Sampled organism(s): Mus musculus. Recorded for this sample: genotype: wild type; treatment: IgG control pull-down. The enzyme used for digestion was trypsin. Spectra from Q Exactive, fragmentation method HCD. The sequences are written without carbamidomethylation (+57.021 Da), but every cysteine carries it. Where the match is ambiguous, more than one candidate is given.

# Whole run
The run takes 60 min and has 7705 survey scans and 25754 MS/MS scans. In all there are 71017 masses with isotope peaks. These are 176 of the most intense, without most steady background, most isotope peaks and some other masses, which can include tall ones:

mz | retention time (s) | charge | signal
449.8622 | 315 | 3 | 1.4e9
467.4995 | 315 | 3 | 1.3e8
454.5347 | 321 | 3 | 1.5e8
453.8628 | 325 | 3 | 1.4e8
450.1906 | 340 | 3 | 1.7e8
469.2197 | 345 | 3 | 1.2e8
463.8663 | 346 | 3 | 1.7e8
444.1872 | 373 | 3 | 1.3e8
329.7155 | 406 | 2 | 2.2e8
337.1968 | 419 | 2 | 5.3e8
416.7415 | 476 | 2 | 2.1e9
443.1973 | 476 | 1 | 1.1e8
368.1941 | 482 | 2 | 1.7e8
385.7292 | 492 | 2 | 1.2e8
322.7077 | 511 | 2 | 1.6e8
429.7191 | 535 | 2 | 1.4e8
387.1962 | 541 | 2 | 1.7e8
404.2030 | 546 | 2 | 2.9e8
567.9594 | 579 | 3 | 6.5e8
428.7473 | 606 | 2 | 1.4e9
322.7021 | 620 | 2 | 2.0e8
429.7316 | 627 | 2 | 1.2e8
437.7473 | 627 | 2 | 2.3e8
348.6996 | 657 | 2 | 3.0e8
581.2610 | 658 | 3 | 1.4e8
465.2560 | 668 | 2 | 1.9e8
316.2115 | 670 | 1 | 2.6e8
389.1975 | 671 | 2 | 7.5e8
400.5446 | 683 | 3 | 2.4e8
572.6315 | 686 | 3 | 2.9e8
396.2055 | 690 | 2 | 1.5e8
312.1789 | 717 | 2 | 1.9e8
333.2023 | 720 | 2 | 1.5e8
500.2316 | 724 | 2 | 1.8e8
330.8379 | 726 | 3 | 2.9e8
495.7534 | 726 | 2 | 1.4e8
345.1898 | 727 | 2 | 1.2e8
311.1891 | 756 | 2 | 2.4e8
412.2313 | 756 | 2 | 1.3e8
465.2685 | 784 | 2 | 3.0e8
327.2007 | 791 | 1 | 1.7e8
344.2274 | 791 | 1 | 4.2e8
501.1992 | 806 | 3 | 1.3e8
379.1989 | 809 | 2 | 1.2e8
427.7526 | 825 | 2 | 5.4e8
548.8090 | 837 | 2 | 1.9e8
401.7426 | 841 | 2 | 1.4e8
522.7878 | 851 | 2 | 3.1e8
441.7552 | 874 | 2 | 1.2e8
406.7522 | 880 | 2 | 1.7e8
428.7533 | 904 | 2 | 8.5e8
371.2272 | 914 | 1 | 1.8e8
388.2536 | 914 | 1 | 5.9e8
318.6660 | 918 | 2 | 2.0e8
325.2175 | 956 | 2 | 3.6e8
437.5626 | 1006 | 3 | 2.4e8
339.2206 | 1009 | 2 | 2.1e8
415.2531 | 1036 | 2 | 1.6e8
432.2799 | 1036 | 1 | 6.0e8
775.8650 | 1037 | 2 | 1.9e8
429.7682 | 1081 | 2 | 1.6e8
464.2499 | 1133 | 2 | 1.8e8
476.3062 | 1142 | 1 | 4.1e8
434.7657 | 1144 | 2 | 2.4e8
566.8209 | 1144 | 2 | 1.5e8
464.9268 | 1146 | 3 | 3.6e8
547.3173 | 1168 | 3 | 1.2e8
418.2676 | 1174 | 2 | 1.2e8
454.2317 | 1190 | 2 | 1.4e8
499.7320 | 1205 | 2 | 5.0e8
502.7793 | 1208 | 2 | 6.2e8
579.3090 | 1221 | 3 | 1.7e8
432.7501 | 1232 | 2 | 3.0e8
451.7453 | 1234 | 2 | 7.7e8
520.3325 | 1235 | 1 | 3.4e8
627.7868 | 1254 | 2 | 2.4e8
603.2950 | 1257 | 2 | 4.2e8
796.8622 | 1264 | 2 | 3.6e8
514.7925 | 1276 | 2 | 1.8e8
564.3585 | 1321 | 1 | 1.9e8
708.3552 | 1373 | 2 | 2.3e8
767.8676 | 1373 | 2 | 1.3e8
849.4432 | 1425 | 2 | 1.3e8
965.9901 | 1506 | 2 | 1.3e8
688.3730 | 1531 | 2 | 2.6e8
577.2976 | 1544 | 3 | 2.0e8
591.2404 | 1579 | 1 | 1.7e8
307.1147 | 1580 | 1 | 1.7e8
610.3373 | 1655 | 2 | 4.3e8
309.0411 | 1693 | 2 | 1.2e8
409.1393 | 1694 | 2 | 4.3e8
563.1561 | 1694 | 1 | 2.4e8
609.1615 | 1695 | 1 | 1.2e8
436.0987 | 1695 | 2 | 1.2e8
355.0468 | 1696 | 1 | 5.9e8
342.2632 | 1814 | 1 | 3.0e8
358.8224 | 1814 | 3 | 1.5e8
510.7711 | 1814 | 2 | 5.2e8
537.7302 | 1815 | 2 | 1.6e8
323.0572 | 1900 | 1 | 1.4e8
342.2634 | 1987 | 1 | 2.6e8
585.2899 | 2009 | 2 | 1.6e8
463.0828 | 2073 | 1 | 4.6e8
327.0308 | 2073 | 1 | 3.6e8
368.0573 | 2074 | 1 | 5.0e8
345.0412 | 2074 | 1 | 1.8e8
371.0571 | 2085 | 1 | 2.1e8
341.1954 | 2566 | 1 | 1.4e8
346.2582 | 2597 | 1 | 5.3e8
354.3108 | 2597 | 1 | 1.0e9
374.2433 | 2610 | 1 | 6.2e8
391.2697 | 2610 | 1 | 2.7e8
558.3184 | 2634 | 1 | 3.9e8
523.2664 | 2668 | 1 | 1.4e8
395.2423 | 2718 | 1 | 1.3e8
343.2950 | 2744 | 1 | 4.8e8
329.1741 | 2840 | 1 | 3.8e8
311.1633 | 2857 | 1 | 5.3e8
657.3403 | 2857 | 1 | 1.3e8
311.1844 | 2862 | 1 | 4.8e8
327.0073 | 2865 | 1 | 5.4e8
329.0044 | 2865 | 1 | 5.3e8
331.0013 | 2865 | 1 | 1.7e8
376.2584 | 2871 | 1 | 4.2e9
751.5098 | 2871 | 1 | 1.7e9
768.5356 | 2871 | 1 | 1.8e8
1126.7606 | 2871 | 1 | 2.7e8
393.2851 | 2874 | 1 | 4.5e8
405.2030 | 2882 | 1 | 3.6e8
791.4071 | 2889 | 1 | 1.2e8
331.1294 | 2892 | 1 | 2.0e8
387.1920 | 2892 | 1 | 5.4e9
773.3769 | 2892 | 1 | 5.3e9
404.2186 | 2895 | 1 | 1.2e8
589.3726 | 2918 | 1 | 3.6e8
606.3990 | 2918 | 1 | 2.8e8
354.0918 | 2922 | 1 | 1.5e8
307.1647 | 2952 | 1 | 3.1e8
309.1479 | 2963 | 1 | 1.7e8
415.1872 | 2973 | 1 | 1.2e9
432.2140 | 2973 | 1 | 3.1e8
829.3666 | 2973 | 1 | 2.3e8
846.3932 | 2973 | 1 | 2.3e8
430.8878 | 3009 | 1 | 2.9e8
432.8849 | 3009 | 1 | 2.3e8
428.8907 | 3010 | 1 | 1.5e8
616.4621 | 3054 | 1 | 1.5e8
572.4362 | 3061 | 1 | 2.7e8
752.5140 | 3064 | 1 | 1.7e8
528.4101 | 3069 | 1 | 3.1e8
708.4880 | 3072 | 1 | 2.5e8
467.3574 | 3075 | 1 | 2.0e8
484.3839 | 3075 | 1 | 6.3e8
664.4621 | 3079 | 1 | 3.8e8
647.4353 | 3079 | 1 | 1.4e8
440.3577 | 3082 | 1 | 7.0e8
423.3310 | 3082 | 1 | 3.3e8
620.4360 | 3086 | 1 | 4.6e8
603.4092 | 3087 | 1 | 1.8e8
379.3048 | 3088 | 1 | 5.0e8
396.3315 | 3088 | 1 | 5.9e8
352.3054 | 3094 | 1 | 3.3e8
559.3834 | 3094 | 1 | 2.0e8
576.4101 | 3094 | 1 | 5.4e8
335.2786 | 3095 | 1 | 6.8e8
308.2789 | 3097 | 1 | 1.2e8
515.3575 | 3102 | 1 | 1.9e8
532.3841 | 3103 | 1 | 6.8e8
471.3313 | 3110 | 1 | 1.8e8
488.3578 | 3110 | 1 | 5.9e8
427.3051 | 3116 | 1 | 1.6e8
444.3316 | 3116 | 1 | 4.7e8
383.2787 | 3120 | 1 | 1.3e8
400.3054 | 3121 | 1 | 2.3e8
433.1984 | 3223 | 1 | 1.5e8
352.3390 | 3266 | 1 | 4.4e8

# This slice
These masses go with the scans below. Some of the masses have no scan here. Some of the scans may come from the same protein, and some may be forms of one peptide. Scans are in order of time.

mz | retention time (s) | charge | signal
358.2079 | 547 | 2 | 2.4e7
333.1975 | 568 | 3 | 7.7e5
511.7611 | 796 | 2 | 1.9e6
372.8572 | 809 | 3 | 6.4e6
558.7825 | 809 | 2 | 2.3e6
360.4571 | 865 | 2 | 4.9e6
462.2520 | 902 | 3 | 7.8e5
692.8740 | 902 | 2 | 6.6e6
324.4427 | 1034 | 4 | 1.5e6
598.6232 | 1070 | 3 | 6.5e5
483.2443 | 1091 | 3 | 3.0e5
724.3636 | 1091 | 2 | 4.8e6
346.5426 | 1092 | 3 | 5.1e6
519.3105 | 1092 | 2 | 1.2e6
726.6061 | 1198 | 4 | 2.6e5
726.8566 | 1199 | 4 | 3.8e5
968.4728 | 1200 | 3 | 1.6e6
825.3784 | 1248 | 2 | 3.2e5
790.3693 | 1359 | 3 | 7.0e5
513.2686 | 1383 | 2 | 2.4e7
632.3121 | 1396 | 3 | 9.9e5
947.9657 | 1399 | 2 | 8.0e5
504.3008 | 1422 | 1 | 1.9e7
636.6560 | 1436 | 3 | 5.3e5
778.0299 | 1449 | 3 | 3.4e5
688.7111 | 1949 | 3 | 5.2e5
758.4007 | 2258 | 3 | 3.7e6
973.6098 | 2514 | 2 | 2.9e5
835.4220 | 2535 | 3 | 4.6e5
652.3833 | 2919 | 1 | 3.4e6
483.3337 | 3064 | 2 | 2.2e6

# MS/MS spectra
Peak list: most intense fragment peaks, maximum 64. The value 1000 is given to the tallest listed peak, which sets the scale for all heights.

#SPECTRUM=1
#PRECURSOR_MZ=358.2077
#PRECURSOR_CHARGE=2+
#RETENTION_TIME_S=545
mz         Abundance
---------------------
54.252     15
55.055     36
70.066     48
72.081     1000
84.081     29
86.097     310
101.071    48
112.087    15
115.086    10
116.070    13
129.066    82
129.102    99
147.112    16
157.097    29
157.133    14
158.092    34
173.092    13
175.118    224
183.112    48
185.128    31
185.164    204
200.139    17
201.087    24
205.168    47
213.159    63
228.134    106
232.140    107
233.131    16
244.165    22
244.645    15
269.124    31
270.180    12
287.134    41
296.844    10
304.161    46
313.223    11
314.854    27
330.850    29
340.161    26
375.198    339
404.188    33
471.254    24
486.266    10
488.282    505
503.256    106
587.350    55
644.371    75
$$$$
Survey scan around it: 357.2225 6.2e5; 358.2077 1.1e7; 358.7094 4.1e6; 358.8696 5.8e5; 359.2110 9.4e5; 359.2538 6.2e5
Fragment ions: 175.118 is y1+ +R; 304.161 is y2+ +E; 375.198 is y3+ +A; 488.282 is y4+ +L; 244.645 is y4++; 587.350 is y5+ +V; 644.371 is y6+ +G; 129.066 is b2+ +AG; 228.134 is b3+ +V; 158.092 is y1-NH3+; 287.134 is y2-NH3+; 471.254 is y4-NH3+; 101.071 is a2+; 200.139 is a3+; 129.102 is int(GV-CO); 157.097 is int(GV); 157.133 is int(LA-CO); 173.092 is int(AE-CO); 185.128 is int(LA); 185.164 is int(VL-CO); 201.087 is int(AE); 213.159 is int(VL); 270.180 is int(GVL); 72.081 is imm V; 86.097 is imm L/I; 112.087 is imm R-NH3
Peptide call: AGVLAER [99%]

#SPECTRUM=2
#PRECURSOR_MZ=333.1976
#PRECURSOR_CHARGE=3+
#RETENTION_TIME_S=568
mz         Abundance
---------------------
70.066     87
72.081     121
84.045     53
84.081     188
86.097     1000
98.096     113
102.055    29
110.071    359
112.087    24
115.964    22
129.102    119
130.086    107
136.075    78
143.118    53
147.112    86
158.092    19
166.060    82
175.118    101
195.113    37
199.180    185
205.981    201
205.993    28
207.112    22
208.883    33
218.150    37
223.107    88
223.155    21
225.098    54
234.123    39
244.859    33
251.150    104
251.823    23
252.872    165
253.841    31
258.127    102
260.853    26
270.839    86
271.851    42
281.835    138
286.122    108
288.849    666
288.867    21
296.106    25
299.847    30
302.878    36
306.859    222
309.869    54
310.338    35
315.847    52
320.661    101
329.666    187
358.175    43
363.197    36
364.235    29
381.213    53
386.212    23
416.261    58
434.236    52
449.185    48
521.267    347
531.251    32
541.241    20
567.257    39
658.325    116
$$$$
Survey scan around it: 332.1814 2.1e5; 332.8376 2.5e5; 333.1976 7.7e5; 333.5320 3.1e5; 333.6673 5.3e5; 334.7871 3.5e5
Fragment ions: 175.118 is y1+ +R; 363.197 is y3+ +ST; 434.236 is y4+ +A; 521.267 is y5+ +S; 658.325 is y6+ +H; 329.666 is y6++; 386.212 is y7++ +I; 158.092 is y1-NH3+; 320.661 is y6-H2O++; 199.180 is a2+; 364.235 is int(LIH); 86.097 is imm L/I; 110.071 is imm H; 112.087 is imm R-NH3
Peptide call: LLIHSASTR [99%]

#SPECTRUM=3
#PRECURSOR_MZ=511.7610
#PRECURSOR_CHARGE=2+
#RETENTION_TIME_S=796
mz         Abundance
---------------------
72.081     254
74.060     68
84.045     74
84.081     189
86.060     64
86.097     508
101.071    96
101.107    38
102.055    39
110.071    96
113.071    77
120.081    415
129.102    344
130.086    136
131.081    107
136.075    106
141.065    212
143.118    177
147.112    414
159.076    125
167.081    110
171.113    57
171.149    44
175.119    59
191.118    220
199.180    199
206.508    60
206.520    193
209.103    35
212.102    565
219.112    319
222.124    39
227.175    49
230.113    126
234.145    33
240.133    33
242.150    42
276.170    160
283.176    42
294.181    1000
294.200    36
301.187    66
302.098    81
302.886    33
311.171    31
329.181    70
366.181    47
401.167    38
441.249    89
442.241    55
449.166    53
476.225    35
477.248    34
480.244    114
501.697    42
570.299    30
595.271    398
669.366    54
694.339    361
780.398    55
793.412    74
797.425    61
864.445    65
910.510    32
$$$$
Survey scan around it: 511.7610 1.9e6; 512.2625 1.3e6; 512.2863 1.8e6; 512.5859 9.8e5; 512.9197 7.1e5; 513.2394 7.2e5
Fragment ions: 147.112 is y1+ +K; 294.181 is y2+ +F; 480.244 is y4+ +GE; 595.271 is y5+ +N[+0.9840]; 694.339 is y6+ +V; 793.412 is y7+ +V; 864.445 is y8+ +A; 159.076 is b2+ +GT; 230.113 is b3+ +A; 329.181 is b4+ +V; 129.102 is y1-H2O+; 130.086 is y1-NH3+; 276.170 is y2-H2O+; 141.065 is b2-H2O+; 212.102 is b3-H2O+; 311.171 is b4-H2O+; 131.081 is a2+; 301.187 is a4+; 143.118 is int(AV-CO); 171.113 is int(AV); 302.098 is int(N[+0.9840]GE); 401.167 is int(VN[+0.9840]GE); 449.166 is int(N[+0.9840]GEF); 72.081 is imm V; 74.060 is imm T; 84.045 is imm E-H2O; 84.081 is imm K-NH3; 101.107 is imm K; 102.055 is imm E; 120.081 is imm F
Peptide call: GTAVVN[+0.9840]GEFK [99%]

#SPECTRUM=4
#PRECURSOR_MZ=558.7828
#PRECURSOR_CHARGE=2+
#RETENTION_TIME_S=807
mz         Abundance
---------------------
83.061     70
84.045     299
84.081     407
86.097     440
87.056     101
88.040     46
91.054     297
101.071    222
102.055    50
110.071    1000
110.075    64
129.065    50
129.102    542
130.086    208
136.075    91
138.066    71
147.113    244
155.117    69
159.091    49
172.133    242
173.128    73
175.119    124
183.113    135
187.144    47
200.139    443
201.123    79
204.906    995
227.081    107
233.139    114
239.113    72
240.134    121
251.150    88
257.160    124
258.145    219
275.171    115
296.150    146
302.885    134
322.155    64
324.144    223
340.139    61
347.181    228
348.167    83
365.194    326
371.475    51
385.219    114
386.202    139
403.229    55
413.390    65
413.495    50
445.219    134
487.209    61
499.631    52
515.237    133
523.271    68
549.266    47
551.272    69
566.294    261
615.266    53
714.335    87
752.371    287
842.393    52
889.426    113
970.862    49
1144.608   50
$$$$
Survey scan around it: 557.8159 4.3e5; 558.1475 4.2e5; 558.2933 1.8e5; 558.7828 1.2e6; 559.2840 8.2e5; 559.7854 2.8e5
Fragment ions: 147.113 is y1+ +K; 275.171 is y2+ +Q; 403.229 is y3+ +Q; 566.294 is y4+ +Y; 752.371 is y5+ +W; 889.426 is y6+ +H; 445.219 is y6++; 365.194 is b3+ +NLH; 551.272 is b4+ +W; 714.335 is b5+ +Y; 842.393 is b6+ +Q; 129.102 is y1-H2O+; 130.086 is y1-NH3+; 257.160 is y2-H2O+; 258.145 is y2-NH3+; 385.219 is y3-H2O+; 386.202 is y3-NH3+; 549.266 is y4-NH3+; 347.181 is b3-H2O+; 348.167 is b3-NH3+; 87.056 is a1+; 200.139 is a2+; 251.150 is int(LH); 296.150 is int(HW-CO); 324.144 is int(HW); 487.209 is int(HWY); 615.266 is int(HWYQ); 84.045 is imm Q-NH3; 84.081 is imm K-NH3; 86.097 is imm L/I; 101.071 is imm Q; 110.071 is imm H; 136.075 is imm Y; 159.091 is imm W
Peptide call: NLHWYQQK [99%]

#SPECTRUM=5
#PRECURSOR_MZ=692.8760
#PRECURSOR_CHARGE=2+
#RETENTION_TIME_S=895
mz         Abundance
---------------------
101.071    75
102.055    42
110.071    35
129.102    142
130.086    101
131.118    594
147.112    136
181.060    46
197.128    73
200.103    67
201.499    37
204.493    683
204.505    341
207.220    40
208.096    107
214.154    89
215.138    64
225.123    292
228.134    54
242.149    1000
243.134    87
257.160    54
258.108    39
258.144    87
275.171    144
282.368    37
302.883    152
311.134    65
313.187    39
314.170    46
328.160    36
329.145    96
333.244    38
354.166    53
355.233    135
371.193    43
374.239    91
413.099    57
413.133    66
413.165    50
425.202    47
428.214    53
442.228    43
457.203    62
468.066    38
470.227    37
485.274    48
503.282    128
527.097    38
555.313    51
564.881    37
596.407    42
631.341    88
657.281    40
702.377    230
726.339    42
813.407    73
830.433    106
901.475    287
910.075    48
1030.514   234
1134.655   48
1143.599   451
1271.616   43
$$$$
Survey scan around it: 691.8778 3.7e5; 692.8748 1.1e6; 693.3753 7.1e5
Fragment ions: 147.112 is y1+ +K; 275.171 is y2+ +Q; 374.239 is y3+ +V; 503.282 is y4+ +E; 631.341 is y5+ +Q; 702.377 is y6+ +A; 830.433 is y7+ +Q; 901.475 is y8+ +A; 1030.514 is y9+ +E; 1143.599 is y10+ +L; 242.149 is b2+ +LQ; 355.233 is b3+ +L; 555.313 is b5+ +EA; 129.102 is y1-H2O+; 130.086 is y1-NH3+; 257.160 is y2-H2O+; 258.144 is y2-NH3+; 485.274 is y4-H2O+; 813.407 is y7-NH3+; 225.123 is b2-NH3+; 214.154 is a2+; 200.103 is int(AQ); 215.138 is int(LE-CO); 228.134 is int(VQ); 243.134 is int(LE); 258.108 is int(QE); 311.134 is int(EAQ-H2O); 314.170 is int(LEA); 328.160 is int(QAQ); 329.145 is int(EAQ); 371.193 is int(QLE); 428.214 is int(AQEV); 442.228 is int(QLEA); 457.203 is int(QAQE); 101.071 is imm Q; 102.055 is imm E
Peptide call: LQLEAQAQEVQK [99%]

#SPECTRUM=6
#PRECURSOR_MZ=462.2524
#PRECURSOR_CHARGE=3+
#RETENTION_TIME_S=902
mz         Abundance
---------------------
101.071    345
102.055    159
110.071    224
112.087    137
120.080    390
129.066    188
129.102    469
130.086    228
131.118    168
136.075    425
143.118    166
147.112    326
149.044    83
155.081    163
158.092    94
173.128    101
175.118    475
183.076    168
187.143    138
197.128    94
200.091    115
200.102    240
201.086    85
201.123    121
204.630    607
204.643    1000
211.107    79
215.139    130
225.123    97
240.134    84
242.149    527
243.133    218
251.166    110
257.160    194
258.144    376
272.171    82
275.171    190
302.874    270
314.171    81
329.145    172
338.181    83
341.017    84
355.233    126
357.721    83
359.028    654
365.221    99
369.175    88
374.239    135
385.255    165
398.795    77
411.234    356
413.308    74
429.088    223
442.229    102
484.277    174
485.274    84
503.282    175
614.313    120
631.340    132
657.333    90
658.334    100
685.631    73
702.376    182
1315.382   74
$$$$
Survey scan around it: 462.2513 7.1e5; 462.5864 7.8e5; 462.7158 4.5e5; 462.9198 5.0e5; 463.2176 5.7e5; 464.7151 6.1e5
The same neutral mass as scan 5, in a different charge state and at about the same time. The peaks in common include scan 5's b2+, b3+, y1+, y2+, y3+, y4+, y5+ and y6+.
Fragment ions: 147.112 is y1+ +K; 275.171 is y2+ +Q; 374.239 is y3+ +V; 503.282 is y4+ +E; 631.340 is y5+ +Q; 702.376 is y6+ +A; 242.149 is b2+ +LQ; 355.233 is b3+ +L; 484.277 is b4+ +E; 129.102 is y1-H2O+; 130.086 is y1-NH3+; 257.160 is y2-H2O+; 258.144 is y2-NH3+; 485.274 is y4-H2O+; 614.313 is y5-NH3+; 225.123 is b2-NH3+; 314.171 is int(LEA); 329.145 is int(EAQ); 442.229 is int(QLEA); 101.071 is imm Q; 102.055 is imm E
Peptide call: LQLEAQAQEVQK [99%]

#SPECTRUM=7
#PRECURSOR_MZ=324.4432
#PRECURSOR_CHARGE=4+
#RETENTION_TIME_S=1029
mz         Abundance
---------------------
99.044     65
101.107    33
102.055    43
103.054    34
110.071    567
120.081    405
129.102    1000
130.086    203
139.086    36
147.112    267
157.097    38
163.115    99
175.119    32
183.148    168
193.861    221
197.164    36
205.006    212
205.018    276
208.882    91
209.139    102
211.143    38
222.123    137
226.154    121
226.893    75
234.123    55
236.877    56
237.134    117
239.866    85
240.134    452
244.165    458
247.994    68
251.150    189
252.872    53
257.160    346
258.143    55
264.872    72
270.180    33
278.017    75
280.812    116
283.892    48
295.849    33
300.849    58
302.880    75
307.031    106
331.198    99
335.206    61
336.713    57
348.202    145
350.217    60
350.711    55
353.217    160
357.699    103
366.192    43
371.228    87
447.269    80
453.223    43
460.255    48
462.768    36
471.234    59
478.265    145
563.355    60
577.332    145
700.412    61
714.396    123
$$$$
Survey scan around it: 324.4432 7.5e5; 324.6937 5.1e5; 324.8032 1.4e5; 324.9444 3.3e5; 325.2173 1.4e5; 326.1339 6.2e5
Fragment ions: 147.112 is y1+ +K; 244.165 is y2+ +P; 331.198 is y3+ +S; 478.265 is y4+ +F; 577.332 is y5+ +V; 714.396 is y6+ +H; 357.699 is y6++; 462.768 is y8++ +PL; 258.143 is b2+ +EK; 371.228 is b3+ +I; 129.102 is y1-H2O+; 130.086 is y1-NH3+; 226.154 is y2-H2O+; 157.097 is y3-H2O++; 460.255 is y4-H2O+; 240.134 is b2-H2O+; 353.217 is b3-H2O+; 563.355 is b5-H2O+; 700.412 is b6-H2O+; 350.711 is b6-H2O++; 102.055 is a1+; 183.148 is int(IP-CO); 209.139 is int(HV-CO); 211.143 is int(IP); 237.134 is int(HV); 251.150 is int(LH); 348.202 is int(PLH); 350.217 is int(LHV); 447.269 is int(PLHV); 471.234 is int(HVFS); 101.107 is imm K; 110.071 is imm H; 120.081 is imm F
Peptide call: EKIPLHVFSPK [99%]

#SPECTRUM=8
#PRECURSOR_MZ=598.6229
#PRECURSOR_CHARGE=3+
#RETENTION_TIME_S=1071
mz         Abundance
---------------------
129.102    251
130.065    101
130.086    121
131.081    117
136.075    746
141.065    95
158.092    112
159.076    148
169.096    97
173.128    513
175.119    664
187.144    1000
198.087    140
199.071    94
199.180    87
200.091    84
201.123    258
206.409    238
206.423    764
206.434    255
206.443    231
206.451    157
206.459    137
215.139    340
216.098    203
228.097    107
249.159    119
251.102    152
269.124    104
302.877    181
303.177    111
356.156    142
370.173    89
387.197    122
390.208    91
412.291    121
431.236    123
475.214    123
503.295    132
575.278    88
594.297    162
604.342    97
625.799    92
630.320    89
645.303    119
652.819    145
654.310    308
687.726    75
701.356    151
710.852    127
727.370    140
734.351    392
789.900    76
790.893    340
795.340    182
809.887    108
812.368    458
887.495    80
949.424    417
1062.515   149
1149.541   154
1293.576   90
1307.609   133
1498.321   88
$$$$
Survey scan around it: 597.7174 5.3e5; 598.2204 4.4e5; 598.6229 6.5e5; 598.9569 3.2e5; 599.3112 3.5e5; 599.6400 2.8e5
Fragment ions: 175.119 is y1+ +R; 303.177 is y2+ +Q; 431.236 is y3+ +Q; 594.297 is y4+ +Y; 812.368 is y5+ +W[+31.9898]; 949.424 is y6+ +H; 475.214 is y6++; 1062.515 is y7+ +I; 1149.541 is y8+ +S; 575.278 is y8++; 625.799 is y9++ +T; 1307.609 is y10+ +G; 654.310 is y10++; 710.852 is y11++ +I; 159.076 is b2+ +AS; 158.092 is y1-NH3+; 795.340 is y5-NH3+; 645.303 is y10-H2O++; 809.887 is y13-NH3++; 141.065 is b2-H2O+; 269.124 is b3-H2O+; 356.156 is b4-H2O+; 131.081 is a2+; 136.075 is imm Y
Peptide call: ASQSIGTSIHW[+31.9898]YQQR [90%]

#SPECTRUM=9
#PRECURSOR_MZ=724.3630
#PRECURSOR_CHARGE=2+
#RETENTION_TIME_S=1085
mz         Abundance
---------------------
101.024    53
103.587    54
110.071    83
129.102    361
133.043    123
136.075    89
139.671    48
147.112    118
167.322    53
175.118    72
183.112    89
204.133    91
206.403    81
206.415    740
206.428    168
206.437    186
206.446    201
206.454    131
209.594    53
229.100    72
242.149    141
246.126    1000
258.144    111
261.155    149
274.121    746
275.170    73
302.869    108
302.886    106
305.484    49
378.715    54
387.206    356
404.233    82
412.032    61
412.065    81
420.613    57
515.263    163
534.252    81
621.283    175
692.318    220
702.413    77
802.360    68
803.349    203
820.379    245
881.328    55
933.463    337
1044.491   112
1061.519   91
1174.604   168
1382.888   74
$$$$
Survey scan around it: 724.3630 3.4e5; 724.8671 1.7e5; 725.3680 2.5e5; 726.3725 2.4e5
Fragment ions: 147.112 is y1+ +K; 261.155 is y2+ +N; 534.252 is y5+ +SGE; 621.283 is y6+ +S; 692.318 is y7+ +A; 820.379 is y8+ +Q; 933.463 is y9+ +I; 1061.519 is y10+ +Q; 1174.604 is y11+ +L; 274.121 is b2+ +CL; 387.206 is b3+ +L; 515.263 is b4+ +Q; 129.102 is y1-H2O+; 802.360 is y8-H2O+; 803.349 is y8-NH3+; 1044.491 is y10-NH3+; 133.043 is a1+; 246.126 is a2+; 242.149 is int(LQ)
Peptide call: CLLQIQASSGENK [99%]

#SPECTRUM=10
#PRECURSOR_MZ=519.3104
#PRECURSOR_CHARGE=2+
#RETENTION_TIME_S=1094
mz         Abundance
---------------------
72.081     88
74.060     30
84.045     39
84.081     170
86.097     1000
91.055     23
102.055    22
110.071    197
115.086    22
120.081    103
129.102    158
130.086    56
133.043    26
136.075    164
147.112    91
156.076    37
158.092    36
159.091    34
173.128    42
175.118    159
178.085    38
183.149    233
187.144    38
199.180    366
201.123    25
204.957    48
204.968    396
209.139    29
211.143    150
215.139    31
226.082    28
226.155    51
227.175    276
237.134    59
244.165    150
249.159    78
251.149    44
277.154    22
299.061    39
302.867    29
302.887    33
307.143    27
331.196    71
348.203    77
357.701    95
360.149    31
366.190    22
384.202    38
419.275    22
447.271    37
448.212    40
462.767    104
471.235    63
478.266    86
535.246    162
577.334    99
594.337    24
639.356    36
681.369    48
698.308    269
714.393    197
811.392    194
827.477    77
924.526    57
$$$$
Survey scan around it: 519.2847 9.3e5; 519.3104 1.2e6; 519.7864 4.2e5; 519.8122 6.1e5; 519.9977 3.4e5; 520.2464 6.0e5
Compared with scan 7, this peptide measures about 257.14 Da lighter. Shared peaks include that scan's y1+, y2+, y3+, y4+, y5+, y6+, y6++ and y8++.
Fragment ions: 147.112 is y1+ +K; 244.165 is y2+ +P; 331.196 is y3+ +S; 478.266 is y4+ +F; 577.334 is y5+ +V; 714.393 is y6+ +H; 357.701 is y6++; 827.477 is y7+ +L; 924.526 is y8+ +P; 462.767 is y8++; 211.143 is b2+ +IP; 129.102 is y1-H2O+; 130.086 is y1-NH3+; 226.155 is y2-H2O+; 183.149 is a2+; 209.139 is int(HV-CO); 237.134 is int(HV); 251.149 is int(LH); 348.203 is int(PLH); 384.202 is int(HVF); 447.271 is int(PLHV); 471.235 is int(HVFS); 594.337 is int(PLHVF); 681.369 is int(PLHVFS); 72.081 is imm V; 84.081 is imm K-NH3; 86.097 is imm L/I; 110.071 is imm H; 120.081 is imm F
Peptide call: IPLHVFSPK [99%]

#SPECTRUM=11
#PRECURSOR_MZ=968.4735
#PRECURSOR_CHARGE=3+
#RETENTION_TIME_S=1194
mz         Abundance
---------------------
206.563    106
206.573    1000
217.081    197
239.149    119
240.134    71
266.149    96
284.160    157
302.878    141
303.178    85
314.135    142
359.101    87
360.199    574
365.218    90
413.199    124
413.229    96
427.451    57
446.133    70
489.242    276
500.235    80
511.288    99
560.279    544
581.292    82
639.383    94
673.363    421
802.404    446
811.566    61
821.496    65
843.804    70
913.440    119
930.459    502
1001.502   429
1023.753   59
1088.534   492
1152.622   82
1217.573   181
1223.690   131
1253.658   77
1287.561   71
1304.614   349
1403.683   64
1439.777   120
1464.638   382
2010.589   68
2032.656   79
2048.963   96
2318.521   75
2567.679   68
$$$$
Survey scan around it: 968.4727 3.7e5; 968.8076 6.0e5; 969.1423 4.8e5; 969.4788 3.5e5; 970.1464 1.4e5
Fragment ions: 303.178 is y2+ +QR; 360.199 is y3+ +G; 489.242 is y4+ +E; 560.279 is y5+ +A; 673.363 is y6+ +L; 802.404 is y7+ +E; 930.459 is y8+ +Q; 1001.502 is y9+ +A; 1088.534 is y10+ +S; 1217.573 is y11+ +E; 1304.614 is y12+ +S; 1464.638 is y13+ +C; 2048.963 is y19+; 217.081 is b2+ +SE; 314.135 is b3+ +P; 413.199 is b4+ +V; 500.235 is b5+ +S; 1152.622 is b11+; 1253.658 is b12+ +T; 1439.777 is b14+ +SV; 913.440 is y8-NH3+; 581.292 is b6-H2O+; 266.149 is int(PVS-H2O); 284.160 is int(PVS); 511.288 is int(PVSVQ); 639.383 is int(PVSVQK)
Peptide call: SEPVSVQKPTVTSVCSESAQELAEGQR [99%]

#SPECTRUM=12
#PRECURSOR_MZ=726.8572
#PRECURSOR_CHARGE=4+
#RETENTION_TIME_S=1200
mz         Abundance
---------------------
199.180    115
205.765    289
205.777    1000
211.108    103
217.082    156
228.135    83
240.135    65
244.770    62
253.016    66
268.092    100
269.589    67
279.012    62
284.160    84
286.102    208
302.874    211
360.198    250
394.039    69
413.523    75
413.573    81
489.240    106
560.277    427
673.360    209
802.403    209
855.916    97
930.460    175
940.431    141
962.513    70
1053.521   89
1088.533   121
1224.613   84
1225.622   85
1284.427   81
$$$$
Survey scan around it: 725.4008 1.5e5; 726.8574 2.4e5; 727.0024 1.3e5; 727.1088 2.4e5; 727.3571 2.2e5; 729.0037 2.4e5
Fragment ions: 360.198 is y3+ +GQR; 489.240 is y4+ +E; 560.277 is y5+ +A; 673.360 is y6+ +L; 802.403 is y7+ +E; 930.460 is y8+ +Q; 1088.533 is y10+ +SA; 217.082 is b2+ +SE; 284.160 is int(PVS)
Peptide call: SEPVSVQKPTVTSVCSESAQELAEGQR with an M+1 precursor [90%]

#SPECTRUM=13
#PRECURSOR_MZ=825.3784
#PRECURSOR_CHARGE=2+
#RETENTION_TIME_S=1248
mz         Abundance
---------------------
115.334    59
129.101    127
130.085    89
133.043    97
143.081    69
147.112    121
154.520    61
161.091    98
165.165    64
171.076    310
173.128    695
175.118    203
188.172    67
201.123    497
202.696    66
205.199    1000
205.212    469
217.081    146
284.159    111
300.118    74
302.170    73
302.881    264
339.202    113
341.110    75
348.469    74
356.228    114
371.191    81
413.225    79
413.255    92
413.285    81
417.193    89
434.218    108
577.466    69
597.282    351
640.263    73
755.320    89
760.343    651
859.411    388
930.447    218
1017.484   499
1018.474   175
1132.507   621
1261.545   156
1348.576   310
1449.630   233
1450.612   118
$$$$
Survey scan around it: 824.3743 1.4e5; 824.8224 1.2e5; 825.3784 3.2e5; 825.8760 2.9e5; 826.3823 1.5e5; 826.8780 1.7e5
Fragment ions: 175.118 is y1+ +R; 434.218 is y3+ +CV; 597.282 is y4+ +Y; 760.343 is y5+ +Y; 859.411 is y6+ +V; 930.447 is y7+ +A; 1017.484 is y8+ +S; 1132.507 is y9+ +D; 1261.545 is y10+ +E; 1348.576 is y11+ +S; 1449.630 is y12+ +T; 201.123 is b2+ +SL; 302.170 is b3+ +T; 417.193 is y3-NH3+; 284.159 is b3-H2O+; 371.191 is b4-H2O+; 173.128 is a2+; 217.081 is int(SE); 133.043 is imm C(cam)
Peptide call: SLTSEDSAVYYCVR [99%]

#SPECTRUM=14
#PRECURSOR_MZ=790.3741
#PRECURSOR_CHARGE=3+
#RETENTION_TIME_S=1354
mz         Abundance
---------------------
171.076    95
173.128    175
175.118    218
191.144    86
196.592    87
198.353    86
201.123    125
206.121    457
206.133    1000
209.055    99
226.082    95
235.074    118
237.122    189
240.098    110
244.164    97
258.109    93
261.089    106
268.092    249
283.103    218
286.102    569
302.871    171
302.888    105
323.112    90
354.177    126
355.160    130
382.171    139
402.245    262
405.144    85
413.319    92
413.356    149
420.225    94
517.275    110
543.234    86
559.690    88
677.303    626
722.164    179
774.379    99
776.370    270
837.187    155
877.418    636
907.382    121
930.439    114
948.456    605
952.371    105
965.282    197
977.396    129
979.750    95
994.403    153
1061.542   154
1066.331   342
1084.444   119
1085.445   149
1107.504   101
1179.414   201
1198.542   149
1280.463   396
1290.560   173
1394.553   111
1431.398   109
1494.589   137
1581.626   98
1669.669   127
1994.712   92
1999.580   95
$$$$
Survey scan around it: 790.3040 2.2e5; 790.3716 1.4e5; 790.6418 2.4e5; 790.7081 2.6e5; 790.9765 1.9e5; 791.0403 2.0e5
Fragment ions: 175.118 is y1+ +R; 402.245 is y3+ +IN; 517.275 is y4+ +D; 677.303 is y5+ +C; 776.370 is y6+ +V; 877.418 is y7+ +T; 948.456 is y8+ +A; 1061.542 is y9+ +L; 420.225 is b3+ +KYQ; 907.382 is b7+; 994.403 is b8+ +S; 1107.504 is b9+ +L; 930.439 is y8-H2O+; 977.396 is b8-NH3+; 1290.560 is b12-H2O+
Peptide call: KYQNEEDSLGGSLATVCDINR [99%]

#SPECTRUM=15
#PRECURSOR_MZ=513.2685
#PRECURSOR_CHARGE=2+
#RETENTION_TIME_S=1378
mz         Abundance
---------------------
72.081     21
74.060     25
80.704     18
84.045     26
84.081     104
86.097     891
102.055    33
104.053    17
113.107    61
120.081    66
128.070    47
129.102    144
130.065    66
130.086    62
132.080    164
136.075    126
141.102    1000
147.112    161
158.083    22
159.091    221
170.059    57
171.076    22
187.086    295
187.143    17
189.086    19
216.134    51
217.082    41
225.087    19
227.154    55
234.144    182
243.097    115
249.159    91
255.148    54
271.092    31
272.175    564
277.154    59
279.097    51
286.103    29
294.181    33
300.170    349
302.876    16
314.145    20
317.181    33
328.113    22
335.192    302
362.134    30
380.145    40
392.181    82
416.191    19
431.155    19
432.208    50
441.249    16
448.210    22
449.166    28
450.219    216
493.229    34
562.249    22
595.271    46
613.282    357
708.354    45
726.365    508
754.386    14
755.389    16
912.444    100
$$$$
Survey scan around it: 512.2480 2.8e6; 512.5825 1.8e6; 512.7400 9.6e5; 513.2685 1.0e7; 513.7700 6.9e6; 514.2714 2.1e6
Fragment ions: 147.112 is y1+ +K; 234.144 is y2+ +S; 335.192 is y3+ +T; 450.219 is y4+ +D; 613.282 is y5+ +Y; 726.365 is y6+ +I; 912.444 is y7+ +W; 300.170 is b2+ +IW; 129.102 is y1-H2O+; 130.086 is y1-NH3+; 216.134 is y2-H2O+; 317.181 is y3-H2O+; 432.208 is y4-H2O+; 595.271 is y5-H2O+; 708.354 is y6-H2O+; 448.210 is y7-NH3++; 272.175 is a2+; 171.076 is int(TS-H2O); 189.086 is int(TS); 217.082 is int(DT); 249.159 is int(IY-CO); 277.154 is int(IY); 279.097 is int(YD); 362.134 is int(YDT-H2O); 380.145 is int(YDT); 392.181 is int(IYD); 493.229 is int(IYDT); 74.060 is imm T; 84.081 is imm K-NH3; 86.097 is imm L/I; 136.075 is imm Y; 159.091 is imm W
Peptide call: IWIYDTSK [65%]; or LWIYDTSK [30%]
The sequence fits with Ile and with Leu.

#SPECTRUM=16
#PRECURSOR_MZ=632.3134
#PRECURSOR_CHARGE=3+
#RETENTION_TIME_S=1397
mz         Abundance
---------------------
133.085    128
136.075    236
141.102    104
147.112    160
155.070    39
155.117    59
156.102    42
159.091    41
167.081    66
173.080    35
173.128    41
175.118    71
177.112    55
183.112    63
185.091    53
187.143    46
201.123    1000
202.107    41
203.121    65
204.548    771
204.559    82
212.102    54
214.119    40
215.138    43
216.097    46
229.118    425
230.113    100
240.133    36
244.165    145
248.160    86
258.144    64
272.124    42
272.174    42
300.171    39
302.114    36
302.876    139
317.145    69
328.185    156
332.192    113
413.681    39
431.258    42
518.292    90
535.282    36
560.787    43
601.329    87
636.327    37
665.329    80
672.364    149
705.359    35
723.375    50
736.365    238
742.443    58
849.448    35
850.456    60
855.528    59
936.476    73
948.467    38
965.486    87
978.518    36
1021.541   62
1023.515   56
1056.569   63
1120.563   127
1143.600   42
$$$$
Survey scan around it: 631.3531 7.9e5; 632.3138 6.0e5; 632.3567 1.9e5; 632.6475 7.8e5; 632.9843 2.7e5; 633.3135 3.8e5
Fragment ions: 147.112 is y1+ +K; 332.192 is y3+ +GQ; 431.258 is y4+ +V; 518.292 is y5+ +S; 665.329 is y6+ +M[+15.9949]; 736.365 is y7+ +A; 849.448 is y8+ +L; 936.476 is y9+ +S; 1023.515 is y10+ +S; 1120.563 is y11+ +P; 560.787 is y11++; 229.118 is b2+ +DI; 328.185 is b3+ +V; 258.144 is y2-NH3+; 601.329 is y6-CH4SO+; 672.364 is y7-CH4SO+; 1056.569 is y11-CH4SO+; 1143.600 is y12-CH4SO+; 201.123 is a2+; 167.081 is int(SP-H2O); 185.091 is int(SP); 212.102 is int(TQ-H2O); 216.097 is int(QS); 230.113 is int(TQ); 272.124 is int(SPS); 317.145 is int(TQS)
Peptide call: DIVMTQSPSSLAM[+15.9949]SVGQK [99%]

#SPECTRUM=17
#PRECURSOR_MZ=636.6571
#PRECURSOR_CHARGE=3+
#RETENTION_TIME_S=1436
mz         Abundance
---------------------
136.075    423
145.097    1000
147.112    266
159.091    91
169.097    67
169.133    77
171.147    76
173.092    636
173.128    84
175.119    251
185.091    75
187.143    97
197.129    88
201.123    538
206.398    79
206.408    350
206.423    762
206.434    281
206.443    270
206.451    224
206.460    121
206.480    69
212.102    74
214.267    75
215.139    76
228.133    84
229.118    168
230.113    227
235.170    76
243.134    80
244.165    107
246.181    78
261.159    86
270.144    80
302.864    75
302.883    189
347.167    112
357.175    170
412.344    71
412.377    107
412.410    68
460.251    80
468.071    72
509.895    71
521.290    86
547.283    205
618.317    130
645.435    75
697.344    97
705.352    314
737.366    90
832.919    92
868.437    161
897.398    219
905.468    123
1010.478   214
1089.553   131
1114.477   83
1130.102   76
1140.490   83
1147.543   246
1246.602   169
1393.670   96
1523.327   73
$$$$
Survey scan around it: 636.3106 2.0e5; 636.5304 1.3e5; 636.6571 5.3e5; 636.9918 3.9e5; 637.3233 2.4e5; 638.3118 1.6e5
Fragment ions: 147.112 is y1+ +K; 246.181 is y2+ +V; 521.290 is y5+ +SST; 737.366 is y7+ +SE; 897.398 is y8+ +C; 1010.478 is y9+ +L; 1147.543 is y10+ +H; 1246.602 is y11+ +V; 1393.670 is y12+ +F; 697.344 is y12++; 832.919 is y15++ +GTL; 868.437 is y16++ +A; 173.092 is b2+ +TA; 145.097 is a2+; 212.102 is int(AGT-H2O); 230.113 is int(AGT)
Peptide call: TAAGTLFVHLCSESSTVK [99%]

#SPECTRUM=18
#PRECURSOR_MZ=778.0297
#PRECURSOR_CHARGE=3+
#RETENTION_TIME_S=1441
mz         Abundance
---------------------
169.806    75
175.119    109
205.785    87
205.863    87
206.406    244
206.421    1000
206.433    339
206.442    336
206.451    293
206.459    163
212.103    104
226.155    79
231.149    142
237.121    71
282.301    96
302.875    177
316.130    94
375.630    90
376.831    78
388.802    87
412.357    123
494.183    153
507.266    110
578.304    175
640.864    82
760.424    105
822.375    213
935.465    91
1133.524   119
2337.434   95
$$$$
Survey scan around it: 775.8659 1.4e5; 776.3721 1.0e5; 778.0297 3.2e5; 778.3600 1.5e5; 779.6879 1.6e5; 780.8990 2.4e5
Fragment ions: 175.119 is y1+ +R; 507.266 is y4+ +GFQ; 578.304 is y5+ +A; 822.375 is y7+ +ED; 935.465 is y8+ +I; 1133.524 is y10-CH4SO+
Peptide call: KFPNQEDFKDM[+15.9949]IEDAGFQR with an M+1 precursor [70%]; or KFP[+15.9949]NQEDFKDMIEDAGFQR with an M+1 precursor [20%]
The fragments leave the site open.

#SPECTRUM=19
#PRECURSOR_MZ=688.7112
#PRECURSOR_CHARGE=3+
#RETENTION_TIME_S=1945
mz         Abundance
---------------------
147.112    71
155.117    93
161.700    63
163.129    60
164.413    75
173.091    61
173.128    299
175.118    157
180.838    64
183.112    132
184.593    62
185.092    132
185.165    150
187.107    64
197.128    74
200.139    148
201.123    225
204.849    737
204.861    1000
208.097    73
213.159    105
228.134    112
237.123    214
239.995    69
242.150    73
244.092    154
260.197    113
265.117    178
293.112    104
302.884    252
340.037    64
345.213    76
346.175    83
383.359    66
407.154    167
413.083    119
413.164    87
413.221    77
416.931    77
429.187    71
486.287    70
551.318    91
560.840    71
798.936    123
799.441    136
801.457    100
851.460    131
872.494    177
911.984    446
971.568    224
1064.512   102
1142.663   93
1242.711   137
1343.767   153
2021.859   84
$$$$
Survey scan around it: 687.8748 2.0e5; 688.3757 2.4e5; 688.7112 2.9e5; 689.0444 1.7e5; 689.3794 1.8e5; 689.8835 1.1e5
Fragment ions: 260.197 is y2+ +KL; 551.318 is y5+ +SGF; 801.457 is y7+ +IH; 872.494 is y8+ +A; 971.568 is y9+ +V; 486.287 is y9++; 1242.711 is y12+ +TGI; 1343.767 is y13+ +T; 201.123 is b2+ +VT; 183.112 is b2-H2O+; 346.175 is b3-H2O+; 173.128 is a2+; 407.154 is int(YEN); 429.187 is int(HSGF)
Peptide call: VTYENLTTGIVAIHSGFKL with an M+1 precursor [90%]

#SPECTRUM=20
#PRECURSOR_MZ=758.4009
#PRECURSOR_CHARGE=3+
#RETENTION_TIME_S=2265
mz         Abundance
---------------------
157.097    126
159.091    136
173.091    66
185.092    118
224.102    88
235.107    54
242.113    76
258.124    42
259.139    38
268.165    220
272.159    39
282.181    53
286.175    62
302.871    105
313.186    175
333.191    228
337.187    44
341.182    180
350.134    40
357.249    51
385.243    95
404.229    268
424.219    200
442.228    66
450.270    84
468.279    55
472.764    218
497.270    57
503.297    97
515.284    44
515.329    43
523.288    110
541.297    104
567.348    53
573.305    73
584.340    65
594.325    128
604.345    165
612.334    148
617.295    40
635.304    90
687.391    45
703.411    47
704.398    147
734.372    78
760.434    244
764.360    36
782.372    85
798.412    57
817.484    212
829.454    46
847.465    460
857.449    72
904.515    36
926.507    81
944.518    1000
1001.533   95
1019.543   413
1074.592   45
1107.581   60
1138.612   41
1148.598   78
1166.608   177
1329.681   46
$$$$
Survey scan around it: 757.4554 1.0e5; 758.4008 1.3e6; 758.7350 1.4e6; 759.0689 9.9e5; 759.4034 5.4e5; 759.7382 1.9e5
Fragment ions: 333.191 is y3+ +SAR; 404.229 is y4+ +A; 268.165 is b3+ +AVP; 515.284 is b11++; 337.187 is b4-H2O+
Peptide call: AVPSARAHPAAGAVPGAPAMSASAR with an M+2 precursor [15%]; or IASLTIPAMCSRELVSLGGQVA [15%]; or something unlisted [70%]
The evidence is split between these peptides.

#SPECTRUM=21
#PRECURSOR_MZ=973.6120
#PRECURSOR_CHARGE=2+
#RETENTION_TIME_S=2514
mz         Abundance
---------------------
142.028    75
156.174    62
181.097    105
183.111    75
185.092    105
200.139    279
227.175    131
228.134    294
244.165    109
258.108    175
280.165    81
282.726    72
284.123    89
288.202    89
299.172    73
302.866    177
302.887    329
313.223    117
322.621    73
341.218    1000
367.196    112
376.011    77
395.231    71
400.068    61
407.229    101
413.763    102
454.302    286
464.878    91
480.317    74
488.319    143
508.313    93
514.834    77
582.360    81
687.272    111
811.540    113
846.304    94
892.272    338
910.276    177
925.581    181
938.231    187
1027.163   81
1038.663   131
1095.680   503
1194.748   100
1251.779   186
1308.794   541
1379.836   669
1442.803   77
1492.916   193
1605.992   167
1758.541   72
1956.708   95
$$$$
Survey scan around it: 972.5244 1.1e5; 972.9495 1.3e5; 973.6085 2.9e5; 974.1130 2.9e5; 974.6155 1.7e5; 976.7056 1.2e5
Fragment ions: 288.202 is y2+ +LR; 488.319 is y4+ +SI; 811.540 is y7+ +PLL; 925.581 is y8+ +N; 1038.663 is y9+ +I; 1095.680 is y10+ +G; 1194.748 is y11+ +V; 1251.779 is y12+ +G; 1308.794 is y13+ +G; 1379.836 is y14+ +A; 1492.916 is y15+ +I; 1605.992 is y16+ +L; 228.134 is b2+ +NL; 341.218 is b3+ +I; 454.302 is b4+ +L; 200.139 is a2+; 313.223 is a3+; 227.175 is int(LI); 299.172 is int(IAGG)
Peptide call: NLILIAGGVGINPLLSILR [99%]

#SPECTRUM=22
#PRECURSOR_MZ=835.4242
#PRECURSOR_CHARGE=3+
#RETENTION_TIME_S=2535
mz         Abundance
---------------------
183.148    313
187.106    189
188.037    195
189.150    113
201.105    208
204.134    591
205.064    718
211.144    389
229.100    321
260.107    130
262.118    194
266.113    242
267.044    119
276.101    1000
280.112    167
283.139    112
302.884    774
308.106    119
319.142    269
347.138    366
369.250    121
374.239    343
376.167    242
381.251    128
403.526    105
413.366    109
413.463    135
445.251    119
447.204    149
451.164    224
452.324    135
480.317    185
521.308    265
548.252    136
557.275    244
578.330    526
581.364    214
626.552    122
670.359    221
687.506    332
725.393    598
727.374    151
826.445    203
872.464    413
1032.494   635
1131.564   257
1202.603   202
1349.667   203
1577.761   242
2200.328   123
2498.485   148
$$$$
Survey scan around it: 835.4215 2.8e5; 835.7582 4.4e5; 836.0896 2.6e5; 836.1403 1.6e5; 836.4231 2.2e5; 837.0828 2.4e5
Fragment ions: 204.134 is y2+ +GK; 374.239 is y4+ +GL; 521.308 is y5+ +F; 578.330 is y6+ +G; 725.393 is y7+ +F; 872.464 is y8+ +F; 1032.494 is y9+ +C; 1131.564 is y10+ +V; 1202.603 is y11+ +A; 1349.667 is y12+ +F; 1577.761 is y14+ +PM; 205.064 is b2+ +GM[+15.9949]; 276.101 is b3+ +A; 347.138 is b4+ +A; 557.275 is b6+ +PI; 670.359 is b7+ +I; 727.374 is b8+ +G; 826.445 is b9+ +V; 187.106 is y2-NH3+; 283.139 is b4-CH4SO+; 319.142 is a4+; 183.148 is int(PI-CO); 201.105 is int(PM-CO); 211.144 is int(PI); 229.100 is int(PM); 260.107 is int(VC); 262.118 is int(GFG); 280.112 is int(CF-CO); 308.106 is int(CF); 376.167 is int(PMF); 381.251 is int(PIIG); 447.204 is int(PMFA); 480.317 is int(PIIGV); 581.364 is int(PIIGVT)
Peptide call: GM[+15.9949]AAPIIGVTPMFAVCFFGFGLGK [99%]

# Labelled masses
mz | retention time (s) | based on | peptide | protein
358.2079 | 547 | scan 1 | AGVLAER | Mrps26
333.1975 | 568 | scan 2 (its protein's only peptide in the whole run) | LLIHSASTR | Igkv18-36 (rests on one peptide)
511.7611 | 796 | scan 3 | GTAVVN[+0.9840]GEFK | Prdx3
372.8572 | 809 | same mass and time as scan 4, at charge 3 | NLHWYQQK | Igkv4-53
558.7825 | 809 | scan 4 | NLHWYQQK | Igkv4-53
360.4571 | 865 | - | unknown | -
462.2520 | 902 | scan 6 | LQLEAQAQEVQK | Mrps26
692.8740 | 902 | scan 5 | LQLEAQAQEVQK | Mrps26
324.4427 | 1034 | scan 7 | EKIPLHVFSPK | Pdlim5 (or a close relative)
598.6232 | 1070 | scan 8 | ASQSIGTSIHW[+31.9898]YQQR | Igkv5-48
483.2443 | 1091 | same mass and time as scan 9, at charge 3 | CLLQIQASSGENK | Slc25a20
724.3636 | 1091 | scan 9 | CLLQIQASSGENK | Slc25a20
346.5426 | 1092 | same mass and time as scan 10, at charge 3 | IPLHVFSPK | Pdlim5 (or a close relative)
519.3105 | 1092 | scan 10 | IPLHVFSPK | Pdlim5 (or a close relative)
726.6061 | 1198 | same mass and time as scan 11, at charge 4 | SEPVSVQKPTVTSVCSESAQELAEGQR | Pdlim5 (or a close relative)
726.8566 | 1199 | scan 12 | SEPVSVQKPTVTSVCSESAQELAEGQR with an M+1 precursor | Pdlim5 (or a close relative)
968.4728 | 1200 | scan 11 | SEPVSVQKPTVTSVCSESAQELAEGQR | Pdlim5 (or a close relative)
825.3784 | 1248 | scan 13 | SLTSEDSAVYYCVR | a variant or close relative of MAb 31C6 heavy chain (A0A0B6VMB2)
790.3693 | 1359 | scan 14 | KYQNEEDSLGGSLATVCDINR | Coq5
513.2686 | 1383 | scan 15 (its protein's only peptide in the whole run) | IWIYDTSK (I or L uncertain) | Igkv4-70 (rests on one peptide)
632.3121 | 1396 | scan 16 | DIVMTQSPSSLAM[+15.9949]SVGQK | Igkv8-24
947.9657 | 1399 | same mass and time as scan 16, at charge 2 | DIVMTQSPSSLAM[+15.9949]SVGQK | Igkv8-24
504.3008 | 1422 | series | likely an ethoxylated polymer, one of a series 44.026 Da apart in neutral mass | -
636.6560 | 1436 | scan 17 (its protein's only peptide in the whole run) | TAAGTLFVHLCSESSTVK | Atpaf2 (rests on one peptide)
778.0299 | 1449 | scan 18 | KFPNQEDFKDM[+15.9949]IEDAGFQR with an M+1 precursor (site uncertain) | Coq5
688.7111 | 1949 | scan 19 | VTYENLTTGIVAIHSGFKL with an M+1 precursor | Coq5
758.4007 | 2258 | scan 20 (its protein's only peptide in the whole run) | AVPSARAHPAAGAVPGAPAMSASAR with an M+2 precursor (only a guess) | Gnas, if the peptide is right (rests on one peptide)
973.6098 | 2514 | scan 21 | NLILIAGGVGINPLLSILR | Oxnad1
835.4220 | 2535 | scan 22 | GM[+15.9949]AAPIIGVTPMFAVCFFGFGLGK | Slc25a20
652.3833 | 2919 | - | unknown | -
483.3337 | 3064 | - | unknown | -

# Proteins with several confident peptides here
- Scans 1, 5 and 6: 2 peptides of Small ribosomal subunit protein mS26 (Mrps26, Q80ZS3). These scans cover residues 87-93 and 124-135 of its 200 residues.
- Scans 7, 10, 11 and 12: 3 peptides of Isoform 3 of PDZ and LIM domain protein 5 (Pdlim5, Q8CI51-3). These scans cover residues 90-116 and 210-220 of its 239 residues. Each could also come from a close relative.
- Scans 9 and 22: 2 peptides of Mitochondrial carnitine/acylcarnitine carrier protein (Slc25a20, Q9Z2Z6). These scans cover residues 74-97 and 136-148 of its 301 residues.
- Scans 14, 18 and 19: 3 peptides of 2-methoxy-6-polyprenyl-1,4-benzoquinol methylase, mitochondrial (Coq5, Q9CXI0). These scans cover residues 154-174 and 290-327 of its 327 residues.